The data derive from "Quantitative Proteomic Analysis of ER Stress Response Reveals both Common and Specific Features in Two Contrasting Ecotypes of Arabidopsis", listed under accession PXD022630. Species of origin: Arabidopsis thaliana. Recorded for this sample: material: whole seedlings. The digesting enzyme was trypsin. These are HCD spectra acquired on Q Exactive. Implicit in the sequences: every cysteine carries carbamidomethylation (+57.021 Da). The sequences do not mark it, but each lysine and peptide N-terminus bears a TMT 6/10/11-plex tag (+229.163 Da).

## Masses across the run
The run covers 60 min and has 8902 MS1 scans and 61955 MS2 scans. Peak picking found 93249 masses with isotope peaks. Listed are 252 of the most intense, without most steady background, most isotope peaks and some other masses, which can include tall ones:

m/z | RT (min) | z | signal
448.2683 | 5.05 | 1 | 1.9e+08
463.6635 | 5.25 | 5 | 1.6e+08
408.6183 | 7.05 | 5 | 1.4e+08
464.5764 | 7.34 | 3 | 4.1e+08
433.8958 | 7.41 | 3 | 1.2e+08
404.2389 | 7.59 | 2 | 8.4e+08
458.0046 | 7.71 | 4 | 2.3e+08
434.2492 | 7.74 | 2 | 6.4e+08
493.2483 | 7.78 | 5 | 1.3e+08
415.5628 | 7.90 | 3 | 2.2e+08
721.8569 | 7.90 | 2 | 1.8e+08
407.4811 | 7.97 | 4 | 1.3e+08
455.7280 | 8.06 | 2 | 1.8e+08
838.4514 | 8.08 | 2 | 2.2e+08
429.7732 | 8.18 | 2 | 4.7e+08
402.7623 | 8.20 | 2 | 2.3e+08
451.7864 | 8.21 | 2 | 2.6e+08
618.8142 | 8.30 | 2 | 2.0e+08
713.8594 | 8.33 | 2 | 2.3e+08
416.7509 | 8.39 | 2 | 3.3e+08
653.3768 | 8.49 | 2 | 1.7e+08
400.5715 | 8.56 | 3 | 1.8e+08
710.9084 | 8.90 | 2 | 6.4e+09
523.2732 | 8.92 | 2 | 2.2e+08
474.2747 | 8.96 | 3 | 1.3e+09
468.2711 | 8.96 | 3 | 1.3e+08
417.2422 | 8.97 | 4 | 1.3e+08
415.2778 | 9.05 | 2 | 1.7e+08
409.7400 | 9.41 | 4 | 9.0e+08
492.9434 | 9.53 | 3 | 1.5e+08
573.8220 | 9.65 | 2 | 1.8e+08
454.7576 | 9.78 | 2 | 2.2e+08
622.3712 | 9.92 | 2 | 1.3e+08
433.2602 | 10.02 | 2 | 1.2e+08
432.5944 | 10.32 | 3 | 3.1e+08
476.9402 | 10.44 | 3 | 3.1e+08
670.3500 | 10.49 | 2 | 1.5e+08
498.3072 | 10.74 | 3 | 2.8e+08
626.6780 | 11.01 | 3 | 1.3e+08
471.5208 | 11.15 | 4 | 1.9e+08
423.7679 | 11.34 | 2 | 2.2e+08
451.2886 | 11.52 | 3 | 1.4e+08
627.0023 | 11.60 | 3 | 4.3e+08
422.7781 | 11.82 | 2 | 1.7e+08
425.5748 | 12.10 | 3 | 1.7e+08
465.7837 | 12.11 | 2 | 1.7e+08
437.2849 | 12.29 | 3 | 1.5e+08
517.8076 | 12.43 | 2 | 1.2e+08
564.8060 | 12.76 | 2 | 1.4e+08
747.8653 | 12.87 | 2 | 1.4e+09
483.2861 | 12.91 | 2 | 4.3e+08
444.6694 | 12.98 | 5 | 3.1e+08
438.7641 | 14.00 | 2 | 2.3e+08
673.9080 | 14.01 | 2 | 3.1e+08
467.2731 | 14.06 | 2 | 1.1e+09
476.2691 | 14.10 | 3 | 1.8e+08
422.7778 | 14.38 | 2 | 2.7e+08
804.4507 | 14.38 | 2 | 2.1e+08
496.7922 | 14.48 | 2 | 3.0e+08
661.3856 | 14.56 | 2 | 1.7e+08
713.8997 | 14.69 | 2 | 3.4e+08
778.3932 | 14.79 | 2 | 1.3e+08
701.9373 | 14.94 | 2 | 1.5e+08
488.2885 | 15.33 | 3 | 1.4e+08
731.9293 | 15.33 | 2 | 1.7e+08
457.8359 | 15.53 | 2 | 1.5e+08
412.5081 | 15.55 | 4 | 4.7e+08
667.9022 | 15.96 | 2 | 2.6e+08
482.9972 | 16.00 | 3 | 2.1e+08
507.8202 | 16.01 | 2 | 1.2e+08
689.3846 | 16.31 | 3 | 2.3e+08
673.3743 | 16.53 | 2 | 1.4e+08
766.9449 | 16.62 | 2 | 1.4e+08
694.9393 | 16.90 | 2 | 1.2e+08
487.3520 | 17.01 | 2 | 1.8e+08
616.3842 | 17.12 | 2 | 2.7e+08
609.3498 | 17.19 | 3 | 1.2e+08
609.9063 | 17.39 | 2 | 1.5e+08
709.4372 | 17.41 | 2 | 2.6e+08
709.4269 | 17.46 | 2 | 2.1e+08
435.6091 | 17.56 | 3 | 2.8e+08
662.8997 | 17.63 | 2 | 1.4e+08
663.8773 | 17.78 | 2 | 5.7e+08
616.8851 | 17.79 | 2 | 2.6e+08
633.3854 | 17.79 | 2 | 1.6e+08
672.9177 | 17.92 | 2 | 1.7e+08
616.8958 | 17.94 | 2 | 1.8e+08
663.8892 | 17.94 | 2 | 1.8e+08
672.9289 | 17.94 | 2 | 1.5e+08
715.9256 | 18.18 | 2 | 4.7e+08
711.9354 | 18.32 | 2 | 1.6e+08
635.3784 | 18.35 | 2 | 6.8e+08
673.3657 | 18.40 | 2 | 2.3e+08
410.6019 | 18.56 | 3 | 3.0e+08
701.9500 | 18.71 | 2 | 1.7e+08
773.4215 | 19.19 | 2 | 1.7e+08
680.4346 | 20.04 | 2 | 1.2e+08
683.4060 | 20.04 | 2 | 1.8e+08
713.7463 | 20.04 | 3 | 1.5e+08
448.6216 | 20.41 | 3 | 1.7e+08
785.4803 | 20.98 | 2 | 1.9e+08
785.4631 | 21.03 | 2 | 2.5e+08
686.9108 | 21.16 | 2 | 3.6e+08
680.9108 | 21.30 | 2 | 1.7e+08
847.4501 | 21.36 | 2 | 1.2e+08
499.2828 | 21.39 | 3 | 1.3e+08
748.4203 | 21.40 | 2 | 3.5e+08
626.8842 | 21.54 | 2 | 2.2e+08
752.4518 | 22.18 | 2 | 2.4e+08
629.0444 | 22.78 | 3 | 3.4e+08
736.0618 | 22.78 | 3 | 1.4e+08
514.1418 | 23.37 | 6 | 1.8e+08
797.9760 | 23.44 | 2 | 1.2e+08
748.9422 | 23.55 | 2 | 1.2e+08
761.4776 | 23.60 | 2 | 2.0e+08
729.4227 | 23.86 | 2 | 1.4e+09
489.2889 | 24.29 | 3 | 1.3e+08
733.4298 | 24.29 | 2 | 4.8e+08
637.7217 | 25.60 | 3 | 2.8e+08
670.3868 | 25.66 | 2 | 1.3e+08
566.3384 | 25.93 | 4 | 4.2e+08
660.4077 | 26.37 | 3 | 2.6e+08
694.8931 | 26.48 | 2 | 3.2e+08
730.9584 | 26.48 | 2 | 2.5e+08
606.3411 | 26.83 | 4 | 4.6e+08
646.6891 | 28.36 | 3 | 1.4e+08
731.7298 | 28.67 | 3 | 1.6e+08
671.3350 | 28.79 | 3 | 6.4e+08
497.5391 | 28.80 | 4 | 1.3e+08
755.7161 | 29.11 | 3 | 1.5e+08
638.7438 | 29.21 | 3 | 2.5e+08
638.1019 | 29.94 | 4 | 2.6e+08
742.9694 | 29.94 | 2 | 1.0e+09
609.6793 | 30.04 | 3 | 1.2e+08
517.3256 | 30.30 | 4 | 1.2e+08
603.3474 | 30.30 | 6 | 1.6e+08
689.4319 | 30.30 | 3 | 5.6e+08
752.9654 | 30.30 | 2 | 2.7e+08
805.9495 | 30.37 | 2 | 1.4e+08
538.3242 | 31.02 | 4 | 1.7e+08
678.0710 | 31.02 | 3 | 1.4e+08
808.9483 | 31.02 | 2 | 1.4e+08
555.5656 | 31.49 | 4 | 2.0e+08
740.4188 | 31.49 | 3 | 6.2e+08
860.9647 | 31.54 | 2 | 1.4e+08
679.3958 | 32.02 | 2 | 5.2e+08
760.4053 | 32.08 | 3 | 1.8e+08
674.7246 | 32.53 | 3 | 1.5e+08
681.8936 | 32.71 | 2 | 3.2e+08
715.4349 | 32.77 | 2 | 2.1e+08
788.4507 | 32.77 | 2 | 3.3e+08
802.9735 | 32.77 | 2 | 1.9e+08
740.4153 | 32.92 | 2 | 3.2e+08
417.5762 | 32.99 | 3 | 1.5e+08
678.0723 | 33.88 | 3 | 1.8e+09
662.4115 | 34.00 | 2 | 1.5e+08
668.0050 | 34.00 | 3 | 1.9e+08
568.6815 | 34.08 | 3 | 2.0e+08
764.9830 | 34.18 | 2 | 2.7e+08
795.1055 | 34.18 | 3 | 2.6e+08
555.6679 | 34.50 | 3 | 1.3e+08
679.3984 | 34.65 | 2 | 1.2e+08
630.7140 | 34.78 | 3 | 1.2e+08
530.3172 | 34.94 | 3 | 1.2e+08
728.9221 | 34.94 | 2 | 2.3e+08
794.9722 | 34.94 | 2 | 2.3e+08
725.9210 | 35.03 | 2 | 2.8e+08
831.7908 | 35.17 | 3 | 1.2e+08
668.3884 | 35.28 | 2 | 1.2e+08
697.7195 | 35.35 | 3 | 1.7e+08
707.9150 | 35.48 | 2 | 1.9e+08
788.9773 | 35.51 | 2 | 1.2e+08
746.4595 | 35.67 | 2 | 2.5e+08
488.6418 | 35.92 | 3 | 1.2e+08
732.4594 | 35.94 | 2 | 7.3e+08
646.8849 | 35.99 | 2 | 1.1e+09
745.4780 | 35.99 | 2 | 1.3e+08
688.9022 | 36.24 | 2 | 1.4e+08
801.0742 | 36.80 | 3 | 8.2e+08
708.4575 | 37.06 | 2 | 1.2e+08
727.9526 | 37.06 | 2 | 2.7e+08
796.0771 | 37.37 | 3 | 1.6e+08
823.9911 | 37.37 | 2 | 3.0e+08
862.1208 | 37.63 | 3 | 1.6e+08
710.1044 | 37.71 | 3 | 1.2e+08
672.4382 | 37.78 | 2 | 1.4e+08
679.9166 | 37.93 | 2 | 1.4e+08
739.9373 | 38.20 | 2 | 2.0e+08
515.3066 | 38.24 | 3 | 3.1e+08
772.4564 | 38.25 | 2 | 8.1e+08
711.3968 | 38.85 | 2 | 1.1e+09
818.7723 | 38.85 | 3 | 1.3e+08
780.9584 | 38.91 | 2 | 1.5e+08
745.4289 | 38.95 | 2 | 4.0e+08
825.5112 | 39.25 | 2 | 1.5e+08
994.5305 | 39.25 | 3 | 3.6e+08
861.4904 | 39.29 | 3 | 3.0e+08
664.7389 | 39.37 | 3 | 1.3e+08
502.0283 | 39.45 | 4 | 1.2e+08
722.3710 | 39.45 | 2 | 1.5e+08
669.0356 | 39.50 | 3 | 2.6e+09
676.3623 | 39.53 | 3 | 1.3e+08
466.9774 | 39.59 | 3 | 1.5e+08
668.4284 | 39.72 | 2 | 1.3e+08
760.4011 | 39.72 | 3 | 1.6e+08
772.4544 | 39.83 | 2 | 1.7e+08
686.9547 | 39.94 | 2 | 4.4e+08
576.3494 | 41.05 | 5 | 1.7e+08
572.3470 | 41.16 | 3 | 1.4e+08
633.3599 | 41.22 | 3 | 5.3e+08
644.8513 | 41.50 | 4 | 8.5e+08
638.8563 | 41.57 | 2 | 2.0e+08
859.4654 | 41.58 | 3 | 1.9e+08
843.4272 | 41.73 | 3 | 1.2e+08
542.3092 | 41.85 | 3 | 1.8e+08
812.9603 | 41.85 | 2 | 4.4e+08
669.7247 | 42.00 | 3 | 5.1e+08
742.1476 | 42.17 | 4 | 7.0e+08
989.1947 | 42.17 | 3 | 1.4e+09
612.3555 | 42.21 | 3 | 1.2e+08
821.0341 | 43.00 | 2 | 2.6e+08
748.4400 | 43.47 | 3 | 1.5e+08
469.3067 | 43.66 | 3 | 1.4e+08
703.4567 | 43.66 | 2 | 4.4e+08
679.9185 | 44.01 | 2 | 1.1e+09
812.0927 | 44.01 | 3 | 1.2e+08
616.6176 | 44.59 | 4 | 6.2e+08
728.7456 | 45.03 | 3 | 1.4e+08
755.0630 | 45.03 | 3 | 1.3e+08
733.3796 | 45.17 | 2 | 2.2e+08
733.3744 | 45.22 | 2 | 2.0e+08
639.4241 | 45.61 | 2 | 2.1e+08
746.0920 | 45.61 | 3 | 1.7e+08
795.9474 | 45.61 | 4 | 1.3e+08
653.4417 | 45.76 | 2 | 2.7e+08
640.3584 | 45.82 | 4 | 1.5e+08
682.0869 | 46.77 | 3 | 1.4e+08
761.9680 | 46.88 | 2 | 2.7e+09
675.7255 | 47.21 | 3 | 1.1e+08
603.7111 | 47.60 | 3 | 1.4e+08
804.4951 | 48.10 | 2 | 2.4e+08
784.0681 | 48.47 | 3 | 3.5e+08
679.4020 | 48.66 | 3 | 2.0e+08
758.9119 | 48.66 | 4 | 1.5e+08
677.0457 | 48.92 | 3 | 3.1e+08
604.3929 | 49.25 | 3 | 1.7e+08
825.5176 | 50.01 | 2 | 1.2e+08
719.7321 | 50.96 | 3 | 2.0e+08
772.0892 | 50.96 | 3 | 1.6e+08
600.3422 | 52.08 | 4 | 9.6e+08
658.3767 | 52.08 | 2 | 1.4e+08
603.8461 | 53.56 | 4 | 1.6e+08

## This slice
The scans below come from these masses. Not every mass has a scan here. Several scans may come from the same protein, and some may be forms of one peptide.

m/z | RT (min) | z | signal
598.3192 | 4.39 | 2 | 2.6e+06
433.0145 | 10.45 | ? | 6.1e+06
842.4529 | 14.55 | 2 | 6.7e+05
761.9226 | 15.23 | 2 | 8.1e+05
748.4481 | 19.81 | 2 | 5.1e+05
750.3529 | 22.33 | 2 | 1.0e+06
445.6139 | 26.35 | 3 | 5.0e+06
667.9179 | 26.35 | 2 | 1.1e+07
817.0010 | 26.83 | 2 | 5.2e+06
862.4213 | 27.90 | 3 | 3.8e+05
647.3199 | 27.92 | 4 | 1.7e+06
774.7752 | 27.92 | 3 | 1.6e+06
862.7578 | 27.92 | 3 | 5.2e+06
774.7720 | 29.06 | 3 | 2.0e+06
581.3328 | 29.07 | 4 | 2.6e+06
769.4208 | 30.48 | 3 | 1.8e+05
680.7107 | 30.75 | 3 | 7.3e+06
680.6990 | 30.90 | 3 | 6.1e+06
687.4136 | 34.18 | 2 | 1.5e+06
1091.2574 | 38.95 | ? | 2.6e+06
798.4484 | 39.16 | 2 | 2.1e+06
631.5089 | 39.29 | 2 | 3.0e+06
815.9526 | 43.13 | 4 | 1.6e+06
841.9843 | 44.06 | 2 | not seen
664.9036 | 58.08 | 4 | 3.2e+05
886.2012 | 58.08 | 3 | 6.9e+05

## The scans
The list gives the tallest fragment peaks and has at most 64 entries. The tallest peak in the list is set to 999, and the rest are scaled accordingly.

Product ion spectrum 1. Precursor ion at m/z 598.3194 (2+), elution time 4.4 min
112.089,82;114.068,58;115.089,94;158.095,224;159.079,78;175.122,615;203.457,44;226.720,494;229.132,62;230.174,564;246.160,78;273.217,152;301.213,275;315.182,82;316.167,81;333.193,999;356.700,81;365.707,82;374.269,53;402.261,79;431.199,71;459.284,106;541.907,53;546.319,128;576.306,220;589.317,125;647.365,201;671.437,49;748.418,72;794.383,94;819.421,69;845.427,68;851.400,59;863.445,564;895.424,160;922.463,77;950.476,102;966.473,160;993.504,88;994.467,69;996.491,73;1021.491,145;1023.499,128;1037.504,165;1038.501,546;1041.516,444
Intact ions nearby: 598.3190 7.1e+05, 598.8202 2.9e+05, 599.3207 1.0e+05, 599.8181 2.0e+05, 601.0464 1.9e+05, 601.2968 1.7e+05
Ions assigned:
m/z 175.122: y1
m/z 246.160: y2
m/z 333.193: y3
m/z 794.383: y8
m/z 895.424: y9
m/z 301.213: b1
m/z 402.261: b2
m/z 459.284: b3
m/z 546.319: b4
m/z 647.365: b5
m/z 748.418: b6
m/z 863.445: b7
m/z 950.476: b8
m/z 158.095: y1-NH3
m/z 229.132: y2-NH3
m/z 315.182: y3-H2O
m/z 316.167: y3-NH3
m/z 431.199: y4-NH3
m/z 845.427: b7-H2O
m/z 273.217: a1
m/z 374.269: a2
m/z 589.317: parent-H2O^2+
m/z 159.079: int(TG)
m/z 112.089: imm R-NH3
m/z 230.174: cleaved tag
Suggested sequence: ATGSTTDSAR 99%
From: At2g36290 (At2g36290, Q84VY8)

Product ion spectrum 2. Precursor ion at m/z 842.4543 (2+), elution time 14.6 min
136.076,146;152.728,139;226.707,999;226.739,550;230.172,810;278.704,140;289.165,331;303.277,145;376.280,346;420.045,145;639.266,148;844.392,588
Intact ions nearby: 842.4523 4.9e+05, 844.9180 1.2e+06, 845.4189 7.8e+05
Ions assigned: none
Suggested sequence: no peptide assigned

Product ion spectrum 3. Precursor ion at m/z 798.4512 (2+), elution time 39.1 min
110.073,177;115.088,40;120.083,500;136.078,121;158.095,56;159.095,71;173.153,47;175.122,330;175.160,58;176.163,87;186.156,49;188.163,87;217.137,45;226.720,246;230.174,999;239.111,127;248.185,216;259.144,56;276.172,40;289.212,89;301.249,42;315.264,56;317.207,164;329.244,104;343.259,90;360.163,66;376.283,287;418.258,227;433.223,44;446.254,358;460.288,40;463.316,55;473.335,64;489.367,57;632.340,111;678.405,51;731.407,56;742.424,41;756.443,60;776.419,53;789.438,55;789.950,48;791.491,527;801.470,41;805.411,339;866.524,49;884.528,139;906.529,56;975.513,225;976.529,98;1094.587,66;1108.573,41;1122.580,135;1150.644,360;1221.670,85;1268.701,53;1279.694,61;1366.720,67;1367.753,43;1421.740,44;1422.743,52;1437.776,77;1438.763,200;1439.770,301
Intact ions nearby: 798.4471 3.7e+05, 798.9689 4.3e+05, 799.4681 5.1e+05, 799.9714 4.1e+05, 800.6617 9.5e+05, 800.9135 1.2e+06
Ions assigned:
m/z 175.122: y1
m/z 276.172: y2
m/z 678.405: y6
m/z 791.491: y7
m/z 906.529: y8
m/z 1150.644: y10
m/z 1279.694: y11
m/z 317.207: b1
m/z 446.254: b2
m/z 805.411: b5
m/z 975.513: b7
m/z 1122.580: b8
m/z 1221.670: b9
m/z 158.095: y1-NH3
m/z 259.144: y2-NH3
m/z 289.212: a1
m/z 418.258: a2
m/z 1094.587: a8
m/z 789.438: parent-H2O^2+
m/z 360.163: int(PFD)
m/z 433.223: int(FDLG)
m/z 120.083: imm F
m/z 230.174: cleaved tag
m/z 789.950: parent-H2O^2+ 13C
m/z 976.529: b7 13C
Suggested sequence: SEPFDLGFVVTR 99%
From: Phosphatidylcholine:diacylglycerol cholinephosphotransferase 1 (ROD1, Q9LVZ7)
Further peaks fit a co-eluting peptide: VMGDVFTELK [z=2] - y1 376.283, b2 460.288, y2 489.367, b4 632.340, b5 731.407, y5 866.524, b8 1108.573, y9 1268.701

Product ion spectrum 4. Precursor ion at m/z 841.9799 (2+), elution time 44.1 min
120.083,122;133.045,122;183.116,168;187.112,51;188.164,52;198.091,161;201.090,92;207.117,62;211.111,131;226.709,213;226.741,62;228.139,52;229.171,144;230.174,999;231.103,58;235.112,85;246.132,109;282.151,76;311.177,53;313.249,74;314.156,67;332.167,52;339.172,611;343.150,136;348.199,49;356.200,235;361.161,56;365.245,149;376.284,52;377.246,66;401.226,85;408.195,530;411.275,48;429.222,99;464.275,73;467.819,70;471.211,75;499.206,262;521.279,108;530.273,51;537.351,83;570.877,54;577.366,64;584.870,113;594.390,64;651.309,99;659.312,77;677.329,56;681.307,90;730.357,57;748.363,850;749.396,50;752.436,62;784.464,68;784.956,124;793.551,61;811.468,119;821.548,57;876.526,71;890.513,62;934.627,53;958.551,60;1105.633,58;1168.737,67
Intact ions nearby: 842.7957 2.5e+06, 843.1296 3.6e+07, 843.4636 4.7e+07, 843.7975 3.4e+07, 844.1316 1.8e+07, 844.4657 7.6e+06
Ions assigned:
m/z 376.284: y1
m/z 377.246: b1
m/z 752.436: b4
m/z 120.083: imm F
m/z 230.174: cleaved tag
Suggested sequence: FIFDSAFSYK 90%
From: Long chain acyl-CoA synthetase 4 (LACS4, Q9T0A0)

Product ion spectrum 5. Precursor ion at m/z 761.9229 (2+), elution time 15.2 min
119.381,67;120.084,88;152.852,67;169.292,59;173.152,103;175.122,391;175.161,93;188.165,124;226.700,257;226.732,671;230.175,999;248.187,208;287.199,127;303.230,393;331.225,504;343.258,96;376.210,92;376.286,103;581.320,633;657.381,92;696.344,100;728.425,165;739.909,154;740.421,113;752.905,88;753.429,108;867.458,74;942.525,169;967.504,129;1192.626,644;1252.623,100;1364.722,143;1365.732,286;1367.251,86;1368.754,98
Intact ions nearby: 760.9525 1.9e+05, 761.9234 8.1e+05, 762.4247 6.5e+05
Ions assigned:
m/z 175.122: y1
m/z 581.320: y5
m/z 696.344: y6
m/z 967.504: y9
m/z 1192.626: y11
m/z 331.225: b1
m/z 657.381: b4
m/z 728.425: b5
m/z 942.525: b7
m/z 376.210: y3-NH3
m/z 303.230: a1
m/z 752.905: parent-H2O^2+
m/z 120.084: imm F
m/z 230.175: cleaved tag
Suggested sequence: TPQTAVDTSFAR 95%
From: Rhodanese domain-containing protein (AXX17_At1g18750, A0A178W209)

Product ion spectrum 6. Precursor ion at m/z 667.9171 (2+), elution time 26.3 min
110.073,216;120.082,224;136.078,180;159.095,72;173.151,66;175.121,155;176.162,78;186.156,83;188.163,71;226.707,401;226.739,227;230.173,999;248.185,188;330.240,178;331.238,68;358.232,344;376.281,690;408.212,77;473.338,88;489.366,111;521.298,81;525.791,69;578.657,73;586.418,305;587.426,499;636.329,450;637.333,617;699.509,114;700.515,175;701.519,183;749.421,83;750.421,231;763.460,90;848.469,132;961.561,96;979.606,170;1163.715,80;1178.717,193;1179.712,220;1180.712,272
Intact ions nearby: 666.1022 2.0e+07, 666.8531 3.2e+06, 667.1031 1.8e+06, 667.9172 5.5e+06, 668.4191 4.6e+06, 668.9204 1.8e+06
Ions assigned:
m/z 376.281: y1
m/z 489.366: y2
m/z 586.418: y3
m/z 699.509: y4
m/z 358.232: b1
m/z 521.298: b2
m/z 636.329: b3
m/z 749.421: b4
m/z 330.240: a1
m/z 136.078: imm Y
m/z 230.173: cleaved tag
m/z 331.238: a1 13C
Suggested sequence: QYDLPIK 99%
From: Long chain acyl-CoA synthetase 4 (LACS4, Q9T0A0)

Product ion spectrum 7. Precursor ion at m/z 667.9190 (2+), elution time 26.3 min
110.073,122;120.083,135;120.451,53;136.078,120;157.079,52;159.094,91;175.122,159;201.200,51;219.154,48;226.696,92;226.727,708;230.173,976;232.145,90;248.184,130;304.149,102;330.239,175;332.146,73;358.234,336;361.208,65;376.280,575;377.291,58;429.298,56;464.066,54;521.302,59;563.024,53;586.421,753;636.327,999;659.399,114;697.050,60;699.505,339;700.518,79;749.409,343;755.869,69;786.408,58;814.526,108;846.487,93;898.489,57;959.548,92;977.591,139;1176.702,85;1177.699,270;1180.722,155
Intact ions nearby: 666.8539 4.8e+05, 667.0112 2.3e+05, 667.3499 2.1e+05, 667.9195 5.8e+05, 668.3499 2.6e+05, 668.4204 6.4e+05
The same precursor as scan 6 and at about the same time. Shared peaks include that scan's b1, b2, b3, b4, y1, y3 and y4.
Ions assigned:
m/z 376.280: y1
m/z 586.421: y3
m/z 699.505: y4
m/z 814.526: y5
m/z 977.591: y6
m/z 358.234: b1
m/z 521.302: b2
m/z 636.327: b3
m/z 749.409: b4
m/z 846.487: b5
m/z 959.548: b6
m/z 330.239: a1
m/z 659.399: parent-NH3^2+
m/z 136.078: imm Y
m/z 230.173: cleaved tag
m/z 700.518: y4 13C
Suggested sequence: QYDLPIK 99%
From: Long chain acyl-CoA synthetase 4 (LACS4, Q9T0A0)

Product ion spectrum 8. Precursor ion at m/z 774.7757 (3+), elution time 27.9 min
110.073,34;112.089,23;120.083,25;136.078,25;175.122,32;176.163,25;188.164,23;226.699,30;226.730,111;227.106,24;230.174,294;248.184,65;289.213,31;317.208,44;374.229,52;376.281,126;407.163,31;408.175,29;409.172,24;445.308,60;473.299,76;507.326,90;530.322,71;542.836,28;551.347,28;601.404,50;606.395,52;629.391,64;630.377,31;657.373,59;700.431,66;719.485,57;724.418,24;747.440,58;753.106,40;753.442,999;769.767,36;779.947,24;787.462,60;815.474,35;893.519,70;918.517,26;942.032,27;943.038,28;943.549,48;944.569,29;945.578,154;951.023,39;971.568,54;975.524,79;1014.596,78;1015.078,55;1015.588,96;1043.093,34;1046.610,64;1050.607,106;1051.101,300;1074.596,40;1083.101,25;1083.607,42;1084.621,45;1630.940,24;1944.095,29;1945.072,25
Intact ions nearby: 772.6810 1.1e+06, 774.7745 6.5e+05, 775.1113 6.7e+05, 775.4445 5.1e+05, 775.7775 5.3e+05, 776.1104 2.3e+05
Ions assigned:
m/z 376.281: y1
m/z 507.326: y2
m/z 606.395: y3
m/z 719.485: y4
m/z 945.578: y6
m/z 551.347: y7^2+
m/z 317.208: b1
m/z 374.229: b2
m/z 473.299: b3
m/z 530.322: b4
m/z 629.391: b5
m/z 700.431: b6
m/z 787.462: b7
m/z 975.524: b9
m/z 1074.596: b10
m/z 542.836: y7-NH3^2+
m/z 289.213: a1
m/z 445.308: a3
m/z 601.404: a5
m/z 1046.610: a10
m/z 753.442: parent-CH4SO^3+
m/z 112.089: imm R-NH3
m/z 230.174: cleaved tag
Suggested sequence: SGVGVASMGVM[+15.9949]RPELVMK 99%
From: V-type proton ATPase subunit c2 (VHA-c2, P59228) (or a close relative)

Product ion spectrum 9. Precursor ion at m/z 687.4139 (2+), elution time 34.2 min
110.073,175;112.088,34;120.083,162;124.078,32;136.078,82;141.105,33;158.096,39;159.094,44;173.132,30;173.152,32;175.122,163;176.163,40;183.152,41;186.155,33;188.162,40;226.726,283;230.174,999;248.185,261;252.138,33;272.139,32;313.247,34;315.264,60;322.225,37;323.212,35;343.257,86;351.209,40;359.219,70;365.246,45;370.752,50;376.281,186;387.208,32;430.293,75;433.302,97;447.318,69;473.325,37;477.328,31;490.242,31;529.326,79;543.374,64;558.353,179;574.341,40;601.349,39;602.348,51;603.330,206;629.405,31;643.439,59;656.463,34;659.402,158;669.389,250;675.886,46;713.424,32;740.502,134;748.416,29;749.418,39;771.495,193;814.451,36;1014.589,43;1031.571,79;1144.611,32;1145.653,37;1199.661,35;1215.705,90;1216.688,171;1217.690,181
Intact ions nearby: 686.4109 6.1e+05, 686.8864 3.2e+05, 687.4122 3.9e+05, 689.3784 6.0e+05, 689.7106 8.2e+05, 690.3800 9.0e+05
Ions assigned:
m/z 175.122: y1
m/z 490.242: y4
m/z 603.330: y5
m/z 1031.571: y9
m/z 343.257: b1
m/z 430.293: b2
m/z 543.374: b3
m/z 656.463: b4
m/z 771.495: b5
m/z 158.096: y1-NH3
m/z 272.139: y2-NH3
m/z 315.264: a1
m/z 112.088: imm R-NH3
m/z 230.174: cleaved tag
Suggested sequence: LSLLDLSNNR 99%
From: Receptor-like protein kinase 7 (RLK7, F4I2N7)

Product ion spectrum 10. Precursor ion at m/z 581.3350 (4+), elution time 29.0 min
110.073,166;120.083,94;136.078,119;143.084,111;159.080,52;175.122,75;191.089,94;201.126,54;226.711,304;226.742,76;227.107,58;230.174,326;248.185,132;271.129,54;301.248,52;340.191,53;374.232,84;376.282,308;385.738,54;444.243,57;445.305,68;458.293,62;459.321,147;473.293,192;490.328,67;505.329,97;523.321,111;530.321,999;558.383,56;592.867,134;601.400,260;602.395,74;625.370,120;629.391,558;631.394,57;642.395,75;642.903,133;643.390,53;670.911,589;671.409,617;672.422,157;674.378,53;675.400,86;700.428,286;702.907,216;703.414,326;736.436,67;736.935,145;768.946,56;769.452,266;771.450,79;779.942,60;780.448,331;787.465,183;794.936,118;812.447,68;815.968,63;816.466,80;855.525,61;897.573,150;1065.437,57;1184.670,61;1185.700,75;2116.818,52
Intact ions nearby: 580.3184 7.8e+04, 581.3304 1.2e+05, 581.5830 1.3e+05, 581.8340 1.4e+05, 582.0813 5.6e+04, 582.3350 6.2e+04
The same neutral mass as scan 8, at another charge. A modification may sit on another residue here, which would move the fragments between the two sites. Shared peaks include that scan's b2, b3, b4, b5, b6, b7 and y1.
Ions assigned:
m/z 376.282: y1
m/z 523.321: y2
m/z 702.907: y10^2+
m/z 374.232: b2
m/z 473.293: b3
m/z 530.321: b4
m/z 629.391: b5
m/z 700.428: b6
m/z 787.465: b7
m/z 459.321: y2-CH4SO
m/z 558.383: y3-CH4SO
m/z 897.573: y6-CH4SO
m/z 670.911: y10-CH4SO^2+
m/z 769.452: b7-H2O
m/z 445.305: a3
m/z 601.400: a5
m/z 340.191: int(PEL)
m/z 444.243: int(GVMR)
m/z 230.174: cleaved tag
m/z 602.395: a5 13C
m/z 671.409: y10-CH4SO^2+ 13C
m/z 703.414: y10^2+ 13C
Suggested sequence: SGVGVASMGVMRPELVM[+15.9949]K 95%
From: V-type proton ATPase subunit c2 (VHA-c2, P59228) (or a close relative)

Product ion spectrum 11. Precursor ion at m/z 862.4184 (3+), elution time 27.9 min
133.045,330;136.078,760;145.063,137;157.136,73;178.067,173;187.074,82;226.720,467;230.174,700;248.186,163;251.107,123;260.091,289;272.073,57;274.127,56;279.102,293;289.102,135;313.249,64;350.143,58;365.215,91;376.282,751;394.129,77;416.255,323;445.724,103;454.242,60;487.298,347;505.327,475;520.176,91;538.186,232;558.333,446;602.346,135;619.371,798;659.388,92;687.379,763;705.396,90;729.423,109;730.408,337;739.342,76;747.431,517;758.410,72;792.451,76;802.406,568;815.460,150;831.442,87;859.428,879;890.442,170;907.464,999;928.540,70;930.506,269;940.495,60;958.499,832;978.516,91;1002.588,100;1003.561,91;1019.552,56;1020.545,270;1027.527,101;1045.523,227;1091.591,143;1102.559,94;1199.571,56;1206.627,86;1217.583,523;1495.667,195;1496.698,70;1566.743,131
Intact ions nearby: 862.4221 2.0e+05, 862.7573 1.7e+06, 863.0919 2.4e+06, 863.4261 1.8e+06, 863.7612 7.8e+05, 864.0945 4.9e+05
Ions assigned:
m/z 376.282: y1
m/z 505.327: y2
m/z 619.371: y3
m/z 747.431: y4
m/z 907.464: y5
m/z 1020.545: y6
m/z 1091.591: y7
m/z 1206.627: y8
m/z 416.255: b1
m/z 487.298: b2
m/z 558.333: b3
m/z 687.379: b4
m/z 602.346: y3-NH3
m/z 729.423: y4-H2O
m/z 730.408: y4-NH3
m/z 365.215: y4-H2O^2+
m/z 890.442: y5-NH3
m/z 445.724: y5-NH3^2+
m/z 940.495: b7-NH3
m/z 1027.527: b8-NH3
m/z 1199.571: b10-NH3
m/z 659.388: a4
m/z 145.063: int(SG)
m/z 187.074: int(DA)
m/z 251.107: int(DY-CO)
m/z 260.091: int(SGD)
m/z 274.127: int(LC)
m/z 279.102: int(DY)
m/z 289.102: int(CQ)
m/z 350.143: int(YDA)
m/z 394.129: int(DYD)
m/z 133.045: imm C(cam)
m/z 136.078: imm Y
m/z 230.174: cleaved tag
Suggested sequence: WAAENGVSGDYDALCQNEK 90%
From: Long chain acyl-CoA synthetase 4 (LACS4, Q9T0A0)

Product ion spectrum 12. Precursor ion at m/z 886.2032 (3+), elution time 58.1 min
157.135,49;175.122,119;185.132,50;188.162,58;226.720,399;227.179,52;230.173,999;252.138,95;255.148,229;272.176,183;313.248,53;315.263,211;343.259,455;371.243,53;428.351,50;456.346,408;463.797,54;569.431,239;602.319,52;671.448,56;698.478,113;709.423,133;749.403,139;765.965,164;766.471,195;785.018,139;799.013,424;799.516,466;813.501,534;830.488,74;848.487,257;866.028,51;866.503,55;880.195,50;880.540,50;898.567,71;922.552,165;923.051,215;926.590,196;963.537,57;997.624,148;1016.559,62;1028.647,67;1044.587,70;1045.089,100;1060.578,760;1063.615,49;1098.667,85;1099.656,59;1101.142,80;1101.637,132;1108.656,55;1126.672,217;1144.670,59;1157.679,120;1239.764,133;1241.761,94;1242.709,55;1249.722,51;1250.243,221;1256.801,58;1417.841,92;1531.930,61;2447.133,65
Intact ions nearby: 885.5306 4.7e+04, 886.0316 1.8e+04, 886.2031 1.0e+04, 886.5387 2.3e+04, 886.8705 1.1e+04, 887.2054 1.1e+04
Ions assigned:
m/z 175.122: y1
m/z 272.176: y2
m/z 371.243: y3
m/z 602.319: y5
m/z 1060.578: y9
m/z 1417.841: y10
m/z 709.423: y10^2+
m/z 765.965: y11^2+
m/z 830.488: y12^2+
m/z 922.552: y14^2+
m/z 1044.587: y16^2+
m/z 1101.142: y17^2+
m/z 1157.679: y18^2+
m/z 343.259: b1
m/z 456.346: b2
m/z 569.431: b3
m/z 698.478: b4
m/z 813.501: b5
m/z 926.590: b6
m/z 997.624: b7
m/z 1126.672: b8
m/z 1239.764: b9
m/z 799.013: b10^2+
m/z 255.148: y2-NH3
m/z 1108.656: b8-H2O
m/z 1099.656: b15-NH3^2+
m/z 315.263: a1
m/z 428.351: a2
m/z 1098.667: a8
m/z 880.195: parent-H2O^3+
m/z 157.135: int(LA-CO)
m/z 185.132: int(LA)
m/z 227.179: int(LI)
m/z 671.448: int(AELK)
m/z 230.173: cleaved tag
m/z 766.471: y11^2+ 13C
m/z 799.516: b10^2+ 13C
m/z 880.540: parent-H2O^3+ 13C
m/z 923.051: y14^2+ 13C
m/z 1045.089: y16^2+ 13C
m/z 1101.637: y17^2+ 13C
Suggested sequence: LLIEDLAELKPTIFCAVPR 99%
From: Long chain acyl-CoA synthetase 4 (LACS4, Q9T0A0)

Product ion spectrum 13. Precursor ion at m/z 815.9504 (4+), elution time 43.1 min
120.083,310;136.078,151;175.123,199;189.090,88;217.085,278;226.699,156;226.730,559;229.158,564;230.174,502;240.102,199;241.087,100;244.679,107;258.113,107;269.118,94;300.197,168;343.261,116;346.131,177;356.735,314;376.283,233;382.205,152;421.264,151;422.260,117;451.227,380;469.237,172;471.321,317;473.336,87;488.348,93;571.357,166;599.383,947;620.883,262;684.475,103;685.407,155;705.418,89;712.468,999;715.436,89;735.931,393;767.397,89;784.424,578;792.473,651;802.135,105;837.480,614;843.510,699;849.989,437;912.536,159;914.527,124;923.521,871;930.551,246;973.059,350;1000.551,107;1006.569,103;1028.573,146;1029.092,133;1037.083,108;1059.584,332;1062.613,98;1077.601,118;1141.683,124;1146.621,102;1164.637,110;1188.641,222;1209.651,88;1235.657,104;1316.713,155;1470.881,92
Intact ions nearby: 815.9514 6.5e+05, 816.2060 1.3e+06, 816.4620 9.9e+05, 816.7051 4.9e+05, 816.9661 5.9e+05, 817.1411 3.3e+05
Ions assigned:
m/z 175.123: y1
m/z 421.264: y3
m/z 784.424: y6
m/z 1141.683: y7
m/z 620.883: y8^2+
m/z 685.407: y9^2+
m/z 735.931: y10^2+
m/z 792.473: y11^2+
m/z 849.989: y12^2+
m/z 923.521: y13^2+
m/z 973.059: y14^2+
m/z 1037.083: y15^2+
m/z 1209.651: y18^2+
m/z 343.261: b1
m/z 471.321: b2
m/z 599.383: b3
m/z 712.468: b4
m/z 843.510: b5
m/z 930.551: b6
m/z 1059.584: b7
m/z 1188.641: b8
m/z 767.397: y6-NH3
m/z 914.527: y13-H2O^2+
m/z 1028.573: y15-NH3^2+
m/z 912.536: b6-H2O
m/z 684.475: a4
m/z 189.090: int(SE-CO)
m/z 217.085: int(SE)
m/z 240.102: int(EQ-H2O)
m/z 258.113: int(EQ)
m/z 346.131: int(SEE)
m/z 120.083: imm F
m/z 230.174: cleaved tag
Suggested sequence: LQQLMSEEQVFDLTEVKPHEFVR 99%
From: Diacylglycerol kinase 3 (DGK3, Q8VZG1)

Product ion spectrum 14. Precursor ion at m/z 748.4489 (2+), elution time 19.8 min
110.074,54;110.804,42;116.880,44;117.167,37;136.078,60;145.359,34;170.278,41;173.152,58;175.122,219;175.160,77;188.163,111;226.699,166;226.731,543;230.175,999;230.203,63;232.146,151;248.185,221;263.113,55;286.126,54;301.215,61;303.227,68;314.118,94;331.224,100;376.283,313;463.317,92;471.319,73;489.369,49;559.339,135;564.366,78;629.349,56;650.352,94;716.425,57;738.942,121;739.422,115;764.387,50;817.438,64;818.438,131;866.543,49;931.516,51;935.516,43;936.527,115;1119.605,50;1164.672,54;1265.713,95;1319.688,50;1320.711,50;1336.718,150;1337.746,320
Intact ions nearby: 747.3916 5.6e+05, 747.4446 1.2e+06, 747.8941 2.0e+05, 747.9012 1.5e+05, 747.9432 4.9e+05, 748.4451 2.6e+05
Ions assigned: none
Suggested sequence: not identified

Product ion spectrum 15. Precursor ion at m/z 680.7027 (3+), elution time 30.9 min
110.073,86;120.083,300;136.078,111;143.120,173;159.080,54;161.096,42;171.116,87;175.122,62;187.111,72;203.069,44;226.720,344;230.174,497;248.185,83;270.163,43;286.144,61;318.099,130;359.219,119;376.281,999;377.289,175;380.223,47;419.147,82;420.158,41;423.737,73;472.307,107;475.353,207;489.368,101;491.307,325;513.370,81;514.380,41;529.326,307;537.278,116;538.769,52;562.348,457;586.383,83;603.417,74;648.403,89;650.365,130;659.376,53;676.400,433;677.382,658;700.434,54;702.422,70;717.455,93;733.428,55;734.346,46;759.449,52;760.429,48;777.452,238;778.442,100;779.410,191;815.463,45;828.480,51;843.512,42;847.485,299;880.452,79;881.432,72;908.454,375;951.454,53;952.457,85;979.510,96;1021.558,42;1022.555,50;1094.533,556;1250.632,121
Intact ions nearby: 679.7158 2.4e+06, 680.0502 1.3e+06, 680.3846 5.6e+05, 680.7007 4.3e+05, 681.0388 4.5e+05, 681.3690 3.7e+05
Ions assigned:
m/z 376.281: y1
m/z 475.353: y2
m/z 603.417: y3
m/z 717.455: y4
m/z 537.278: b2
m/z 650.365: b3
m/z 779.410: b4
m/z 908.454: b5
m/z 586.383: y3-NH3
m/z 700.434: y4-NH3
m/z 880.452: a5
m/z 120.083: imm F
m/z 230.174: cleaved tag
m/z 377.289: y1 13C
Suggested sequence: FCLEEISSQNQVK 99%
From: PUA domain-containing protein (AN1_LOCUS987, A0A654E944)

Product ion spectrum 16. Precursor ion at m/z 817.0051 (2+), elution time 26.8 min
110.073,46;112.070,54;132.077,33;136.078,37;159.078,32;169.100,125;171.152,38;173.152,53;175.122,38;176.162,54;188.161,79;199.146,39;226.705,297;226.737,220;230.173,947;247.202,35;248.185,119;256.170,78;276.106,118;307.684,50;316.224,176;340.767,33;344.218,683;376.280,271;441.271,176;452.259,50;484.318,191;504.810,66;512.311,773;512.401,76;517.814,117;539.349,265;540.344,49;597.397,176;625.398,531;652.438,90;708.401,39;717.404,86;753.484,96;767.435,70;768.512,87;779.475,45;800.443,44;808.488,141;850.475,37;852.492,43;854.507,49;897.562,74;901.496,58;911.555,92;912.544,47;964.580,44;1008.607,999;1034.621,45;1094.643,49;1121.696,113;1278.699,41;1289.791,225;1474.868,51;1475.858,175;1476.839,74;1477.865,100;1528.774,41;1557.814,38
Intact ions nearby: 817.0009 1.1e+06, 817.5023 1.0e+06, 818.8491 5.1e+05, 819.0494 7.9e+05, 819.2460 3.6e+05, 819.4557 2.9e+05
Ions assigned:
m/z 376.280: y1
m/z 539.349: y2
m/z 652.438: y3
m/z 753.484: y4
m/z 911.555: y6
m/z 1008.607: y7
m/z 504.810: y7^2+
m/z 1121.696: y8
m/z 1289.791: y10
m/z 344.218: b1
m/z 441.271: b2
m/z 512.311: b3
m/z 625.398: b4
m/z 779.475: b6
m/z 316.224: a1
m/z 484.318: a3
m/z 597.397: a4
m/z 808.488: parent-NH3^2+
m/z 159.078: int(GT)
m/z 169.100: int(PA)
m/z 136.078: imm Y
m/z 230.173: cleaved tag
m/z 540.344: y2 13C
m/z 912.544: y6 13C
Suggested sequence: NPALPGTTLYK 99%
From: Protein RESISTANCE TO PHYTOPHTHORA 1, chloroplastic (RPH1, Q9ZU82)

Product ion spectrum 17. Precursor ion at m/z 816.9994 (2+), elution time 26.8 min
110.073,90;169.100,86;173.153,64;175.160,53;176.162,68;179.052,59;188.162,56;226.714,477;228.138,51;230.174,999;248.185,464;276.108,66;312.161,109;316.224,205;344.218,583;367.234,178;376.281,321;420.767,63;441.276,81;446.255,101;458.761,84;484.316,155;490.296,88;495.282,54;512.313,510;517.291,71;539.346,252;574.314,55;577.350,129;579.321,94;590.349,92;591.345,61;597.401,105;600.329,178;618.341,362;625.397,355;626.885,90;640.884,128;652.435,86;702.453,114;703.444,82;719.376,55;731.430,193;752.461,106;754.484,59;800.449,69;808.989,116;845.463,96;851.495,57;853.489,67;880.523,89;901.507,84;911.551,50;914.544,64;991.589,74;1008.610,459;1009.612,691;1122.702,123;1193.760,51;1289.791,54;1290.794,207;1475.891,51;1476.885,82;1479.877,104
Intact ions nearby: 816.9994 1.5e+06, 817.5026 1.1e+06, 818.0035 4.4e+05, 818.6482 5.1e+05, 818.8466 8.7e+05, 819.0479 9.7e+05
The same precursor as scan 16 and at about the same time. The peaks in common include scan 16's b3, b4, y1, y2, y3, y6, y7 and y10.
Ions assigned:
m/z 376.281: y1
m/z 539.346: y2
m/z 652.435: y3
m/z 911.551: y6
m/z 1008.610: y7
m/z 1289.791: y10
m/z 344.218: b1
m/z 441.276: b2
m/z 512.313: b3
m/z 625.397: b4
m/z 880.523: b7
m/z 991.589: y7-NH3
m/z 495.282: b3-NH3
m/z 316.224: a1
m/z 484.316: a3
m/z 597.401: a4
m/z 230.174: cleaved tag
Suggested sequence: NPALPGTTLYK 99%
From: Protein RESISTANCE TO PHYTOPHTHORA 1, chloroplastic (RPH1, Q9ZU82)

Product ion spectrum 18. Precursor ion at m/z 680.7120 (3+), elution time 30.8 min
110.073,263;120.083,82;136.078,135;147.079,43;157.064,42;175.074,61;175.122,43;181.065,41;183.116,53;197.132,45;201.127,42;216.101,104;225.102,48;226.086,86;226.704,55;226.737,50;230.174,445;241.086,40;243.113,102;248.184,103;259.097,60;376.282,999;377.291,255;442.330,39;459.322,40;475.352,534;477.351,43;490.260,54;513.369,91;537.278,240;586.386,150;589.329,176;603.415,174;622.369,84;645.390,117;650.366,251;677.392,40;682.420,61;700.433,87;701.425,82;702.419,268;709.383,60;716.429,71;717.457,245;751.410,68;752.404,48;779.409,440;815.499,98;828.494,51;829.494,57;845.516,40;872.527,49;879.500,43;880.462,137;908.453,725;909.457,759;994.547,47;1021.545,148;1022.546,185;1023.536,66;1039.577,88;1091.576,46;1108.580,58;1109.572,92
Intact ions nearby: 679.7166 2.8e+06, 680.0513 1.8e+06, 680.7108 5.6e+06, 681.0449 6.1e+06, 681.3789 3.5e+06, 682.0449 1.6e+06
Same precursor as scan 15 and at about the same time. Shared peaks include that scan's b2, b3, b4, b5, y1, y2, y3 and y4.
Ions assigned:
m/z 376.282: y1
m/z 475.352: y2
m/z 603.415: y3
m/z 717.457: y4
m/z 845.516: y5
m/z 537.278: b2
m/z 650.366: b3
m/z 779.409: b4
m/z 908.453: b5
m/z 1021.545: b6
m/z 1108.580: b7
m/z 586.386: y3-NH3
m/z 700.433: y4-NH3
m/z 828.494: y5-NH3
m/z 622.369: a3
m/z 751.410: a4
m/z 880.462: a5
m/z 147.079: int(SS-CO)
m/z 157.064: int(SS-H2O)
m/z 175.074: int(SS)
m/z 183.116: int(IS-H2O)
m/z 201.127: int(IS)
m/z 216.101: int(SQ)
m/z 241.086: int(EE-H2O)
m/z 243.113: int(QN)
m/z 259.097: int(EE)
m/z 120.083: imm F
m/z 230.174: cleaved tag
m/z 377.291: y1 13C
m/z 752.404: a4 13C
m/z 909.457: b5 13C
m/z 1022.546: b6 13C
m/z 1023.536: b6 13C2
Suggested sequence: FCLEEISSQNQVK 99%
From: PUA domain-containing protein (AN1_LOCUS987, A0A654E944)

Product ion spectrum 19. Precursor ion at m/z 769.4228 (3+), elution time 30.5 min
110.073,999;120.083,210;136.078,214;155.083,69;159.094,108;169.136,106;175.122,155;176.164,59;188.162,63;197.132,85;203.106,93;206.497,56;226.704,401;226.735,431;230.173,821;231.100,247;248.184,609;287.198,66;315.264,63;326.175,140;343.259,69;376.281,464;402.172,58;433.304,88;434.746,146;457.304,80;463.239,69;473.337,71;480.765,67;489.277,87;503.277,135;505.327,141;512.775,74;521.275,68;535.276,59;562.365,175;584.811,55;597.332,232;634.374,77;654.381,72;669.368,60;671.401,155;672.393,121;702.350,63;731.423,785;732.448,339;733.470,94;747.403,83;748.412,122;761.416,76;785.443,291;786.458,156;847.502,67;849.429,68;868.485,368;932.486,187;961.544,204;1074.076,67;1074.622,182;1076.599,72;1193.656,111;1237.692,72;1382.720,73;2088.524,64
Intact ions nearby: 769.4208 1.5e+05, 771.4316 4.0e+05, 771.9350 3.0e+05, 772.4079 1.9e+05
Ions assigned:
m/z 376.281: y1
m/z 562.365: y2
m/z 847.502: y5
m/z 961.544: y6
m/z 1074.622: y7
m/z 1237.692: y8
m/z 287.198: b1
m/z 457.304: b3
m/z 671.401: b5
m/z 785.443: b6
m/z 932.486: b7
m/z 535.276: b8^2+
m/z 868.485: b7-CH4SO
m/z 110.073: imm H
m/z 136.078: imm Y
m/z 159.094: imm W
m/z 230.173: cleaved tag
m/z 672.393: b5 13C
m/z 786.458: b6 13C
Suggested sequence: GIGVDNM[+15.9949]HYLNDGLWK 99%
From: PUA domain-containing protein (AN1_LOCUS987, A0A654E944)

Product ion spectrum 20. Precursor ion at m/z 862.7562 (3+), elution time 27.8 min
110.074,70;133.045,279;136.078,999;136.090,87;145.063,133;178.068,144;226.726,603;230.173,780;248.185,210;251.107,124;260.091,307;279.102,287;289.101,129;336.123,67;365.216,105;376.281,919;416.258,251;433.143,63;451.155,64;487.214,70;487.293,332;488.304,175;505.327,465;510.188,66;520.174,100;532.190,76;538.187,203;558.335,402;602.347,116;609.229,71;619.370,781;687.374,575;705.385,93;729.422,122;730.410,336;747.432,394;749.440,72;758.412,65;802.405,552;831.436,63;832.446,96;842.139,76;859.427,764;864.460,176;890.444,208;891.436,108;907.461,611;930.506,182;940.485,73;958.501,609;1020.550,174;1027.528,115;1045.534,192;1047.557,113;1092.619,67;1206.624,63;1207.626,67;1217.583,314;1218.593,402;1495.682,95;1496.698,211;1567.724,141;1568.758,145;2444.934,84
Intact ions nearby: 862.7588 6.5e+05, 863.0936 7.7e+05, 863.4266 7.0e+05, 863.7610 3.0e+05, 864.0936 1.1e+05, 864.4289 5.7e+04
Compared with scan 11, the neutral mass is about 1.01 Da heavier. Recurring here: scan 11's b4, y1, y2, y3, y4, y5, y6 and y8.
Ions assigned:
m/z 376.281: y1
m/z 505.327: y2
m/z 619.370: y3
m/z 747.432: y4
m/z 907.461: y5
m/z 1020.550: y6
m/z 1206.624: y8
m/z 416.258: b1
m/z 487.293: b2
m/z 558.335: b3
m/z 687.374: b4
m/z 802.405: b5
m/z 859.427: b6
m/z 958.501: b7
m/z 1045.534: b8
m/z 1217.583: b10
m/z 1495.682: b12
m/z 488.304: y2-NH3
m/z 602.347: y3-NH3
m/z 729.422: y4-H2O
m/z 730.410: y4-NH3
m/z 365.216: y4-H2O^2+
m/z 890.444: y5-NH3
m/z 940.485: b7-H2O
m/z 1027.528: b8-H2O
m/z 831.436: a6
m/z 930.506: a7
m/z 145.063: int(SG)
m/z 251.107: int(DY-CO)
m/z 260.091: int(SGD)
m/z 279.102: int(DY)
m/z 289.101: int(CQ)
m/z 336.123: int(GDY)
m/z 451.155: int(GDYD)
m/z 532.190: int(CQNE)
m/z 133.045: imm C(cam)
m/z 136.078: imm Y
m/z 230.173: cleaved tag
m/z 891.436: y5-NH3 13C
m/z 1207.626: y8 13C
m/z 1218.593: b10 13C
Suggested sequence: WAAEN[+0.9840]GVSGDYDALCQNEK 99%
From: Long chain acyl-CoA synthetase 4 (LACS4, Q9T0A0)

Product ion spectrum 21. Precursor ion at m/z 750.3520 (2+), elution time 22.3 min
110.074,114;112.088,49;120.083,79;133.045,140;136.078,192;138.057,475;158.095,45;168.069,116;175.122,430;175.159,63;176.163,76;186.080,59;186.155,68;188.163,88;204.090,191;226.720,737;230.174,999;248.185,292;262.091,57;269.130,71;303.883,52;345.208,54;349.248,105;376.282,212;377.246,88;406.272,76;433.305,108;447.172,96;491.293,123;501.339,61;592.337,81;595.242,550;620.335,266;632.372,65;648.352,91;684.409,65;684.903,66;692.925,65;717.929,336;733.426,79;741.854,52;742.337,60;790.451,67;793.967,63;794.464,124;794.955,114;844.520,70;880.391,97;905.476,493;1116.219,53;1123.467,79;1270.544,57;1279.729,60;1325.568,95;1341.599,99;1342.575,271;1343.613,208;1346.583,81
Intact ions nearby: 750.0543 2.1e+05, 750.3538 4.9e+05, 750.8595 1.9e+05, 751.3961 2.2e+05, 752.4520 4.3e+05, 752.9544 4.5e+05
Ions assigned:
m/z 175.122: y1
m/z 595.242: y4
m/z 880.391: y7
m/z 1123.467: y9
m/z 377.246: b1
m/z 491.293: b2
m/z 620.335: b3
m/z 733.426: b4
m/z 790.451: b5
m/z 905.476: b6
m/z 1325.568: b9
m/z 158.095: y1-NH3
m/z 447.172: y3-NH3
m/z 349.248: a1
m/z 592.337: a3
m/z 741.854: parent-NH3^2+
m/z 112.088: imm R-NH3
m/z 120.083: imm F
m/z 133.045: imm C(cam)
m/z 230.174: cleaved tag
Suggested sequence: FNELGDMCER 99%
From: hypothetical protein (AT9943_LOCUS16255, A0A7G2EZI5)

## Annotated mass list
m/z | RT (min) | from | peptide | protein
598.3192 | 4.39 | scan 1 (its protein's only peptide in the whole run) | ATGSTTDSAR | At2g36290 (Q84VY8) (rests on one peptide)
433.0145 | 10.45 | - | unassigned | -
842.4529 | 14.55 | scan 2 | unassigned | -
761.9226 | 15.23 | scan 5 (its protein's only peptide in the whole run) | TPQTAVDTSFAR | Rhodanese domain-containing protein (A0A178W209) (rests on one peptide)
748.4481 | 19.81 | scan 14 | unassigned | -
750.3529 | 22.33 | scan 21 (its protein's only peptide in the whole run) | FNELGDMCER | hypothetical protein (A0A7G2EZI5) (rests on one peptide)
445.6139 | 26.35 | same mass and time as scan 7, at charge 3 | QYDLPIK | LACS4
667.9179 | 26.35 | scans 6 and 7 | QYDLPIK | LACS4
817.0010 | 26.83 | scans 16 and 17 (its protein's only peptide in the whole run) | NPALPGTTLYK | RPH1 (rests on one peptide)
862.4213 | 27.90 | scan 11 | WAAENGVSGDYDALCQNEK | LACS4
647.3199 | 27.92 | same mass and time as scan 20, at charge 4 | WAAEN[+0.9840]GVSGDYDALCQNEK | LACS4
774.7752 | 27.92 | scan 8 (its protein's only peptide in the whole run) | SGVGVASMGVM[+15.9949]RPELVMK | VHA-c2 (or a close relative) (rests on one peptide)
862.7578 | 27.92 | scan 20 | WAAEN[+0.9840]GVSGDYDALCQNEK | LACS4
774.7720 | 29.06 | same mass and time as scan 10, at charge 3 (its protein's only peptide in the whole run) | SGVGVASMGVMRPELVM[+15.9949]K | VHA-c2 (or a close relative) (rests on one peptide)
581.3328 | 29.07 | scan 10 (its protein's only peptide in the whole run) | SGVGVASMGVMRPELVM[+15.9949]K | VHA-c2 (or a close relative) (rests on one peptide)
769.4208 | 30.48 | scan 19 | GIGVDNM[+15.9949]HYLNDGLWK | PUA domain-containing protein (A0A654E944)
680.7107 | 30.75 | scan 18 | FCLEEISSQNQVK | PUA domain-containing protein (A0A654E944)
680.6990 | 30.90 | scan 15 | FCLEEISSQNQVK | PUA domain-containing protein (A0A654E944)
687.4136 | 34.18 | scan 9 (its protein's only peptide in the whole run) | LSLLDLSNNR | RLK7 (rests on one peptide)
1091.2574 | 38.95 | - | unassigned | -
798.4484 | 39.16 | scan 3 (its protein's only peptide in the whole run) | SEPFDLGFVVTR | ROD1 (rests on one peptide)
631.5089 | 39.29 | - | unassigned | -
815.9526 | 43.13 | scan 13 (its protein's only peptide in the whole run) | LQQLMSEEQVFDLTEVKPHEFVR | DGK3 (rests on one peptide)
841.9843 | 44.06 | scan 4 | FIFDSAFSYK | LACS4
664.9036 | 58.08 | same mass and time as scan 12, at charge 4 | LLIEDLAELKPTIFCAVPR | LACS4
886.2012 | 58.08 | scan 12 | LLIEDLAELKPTIFCAVPR | LACS4

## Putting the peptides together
- Scans 4, 6, 7, 11, 12 and 20: 4 peptides of Long chain acyl-CoA synthetase 4 (LACS4, Q9T0A0). These scans cover residues 214-220, 306-324, 346-355 and 573-591 of its 666 residues.
- Scans 15, 18 and 19: 2 peptides of PUA domain-containing protein (AN1_LOCUS987, A0A654E944). These scans cover residues 5-17 and 161-176 of its 195 residues.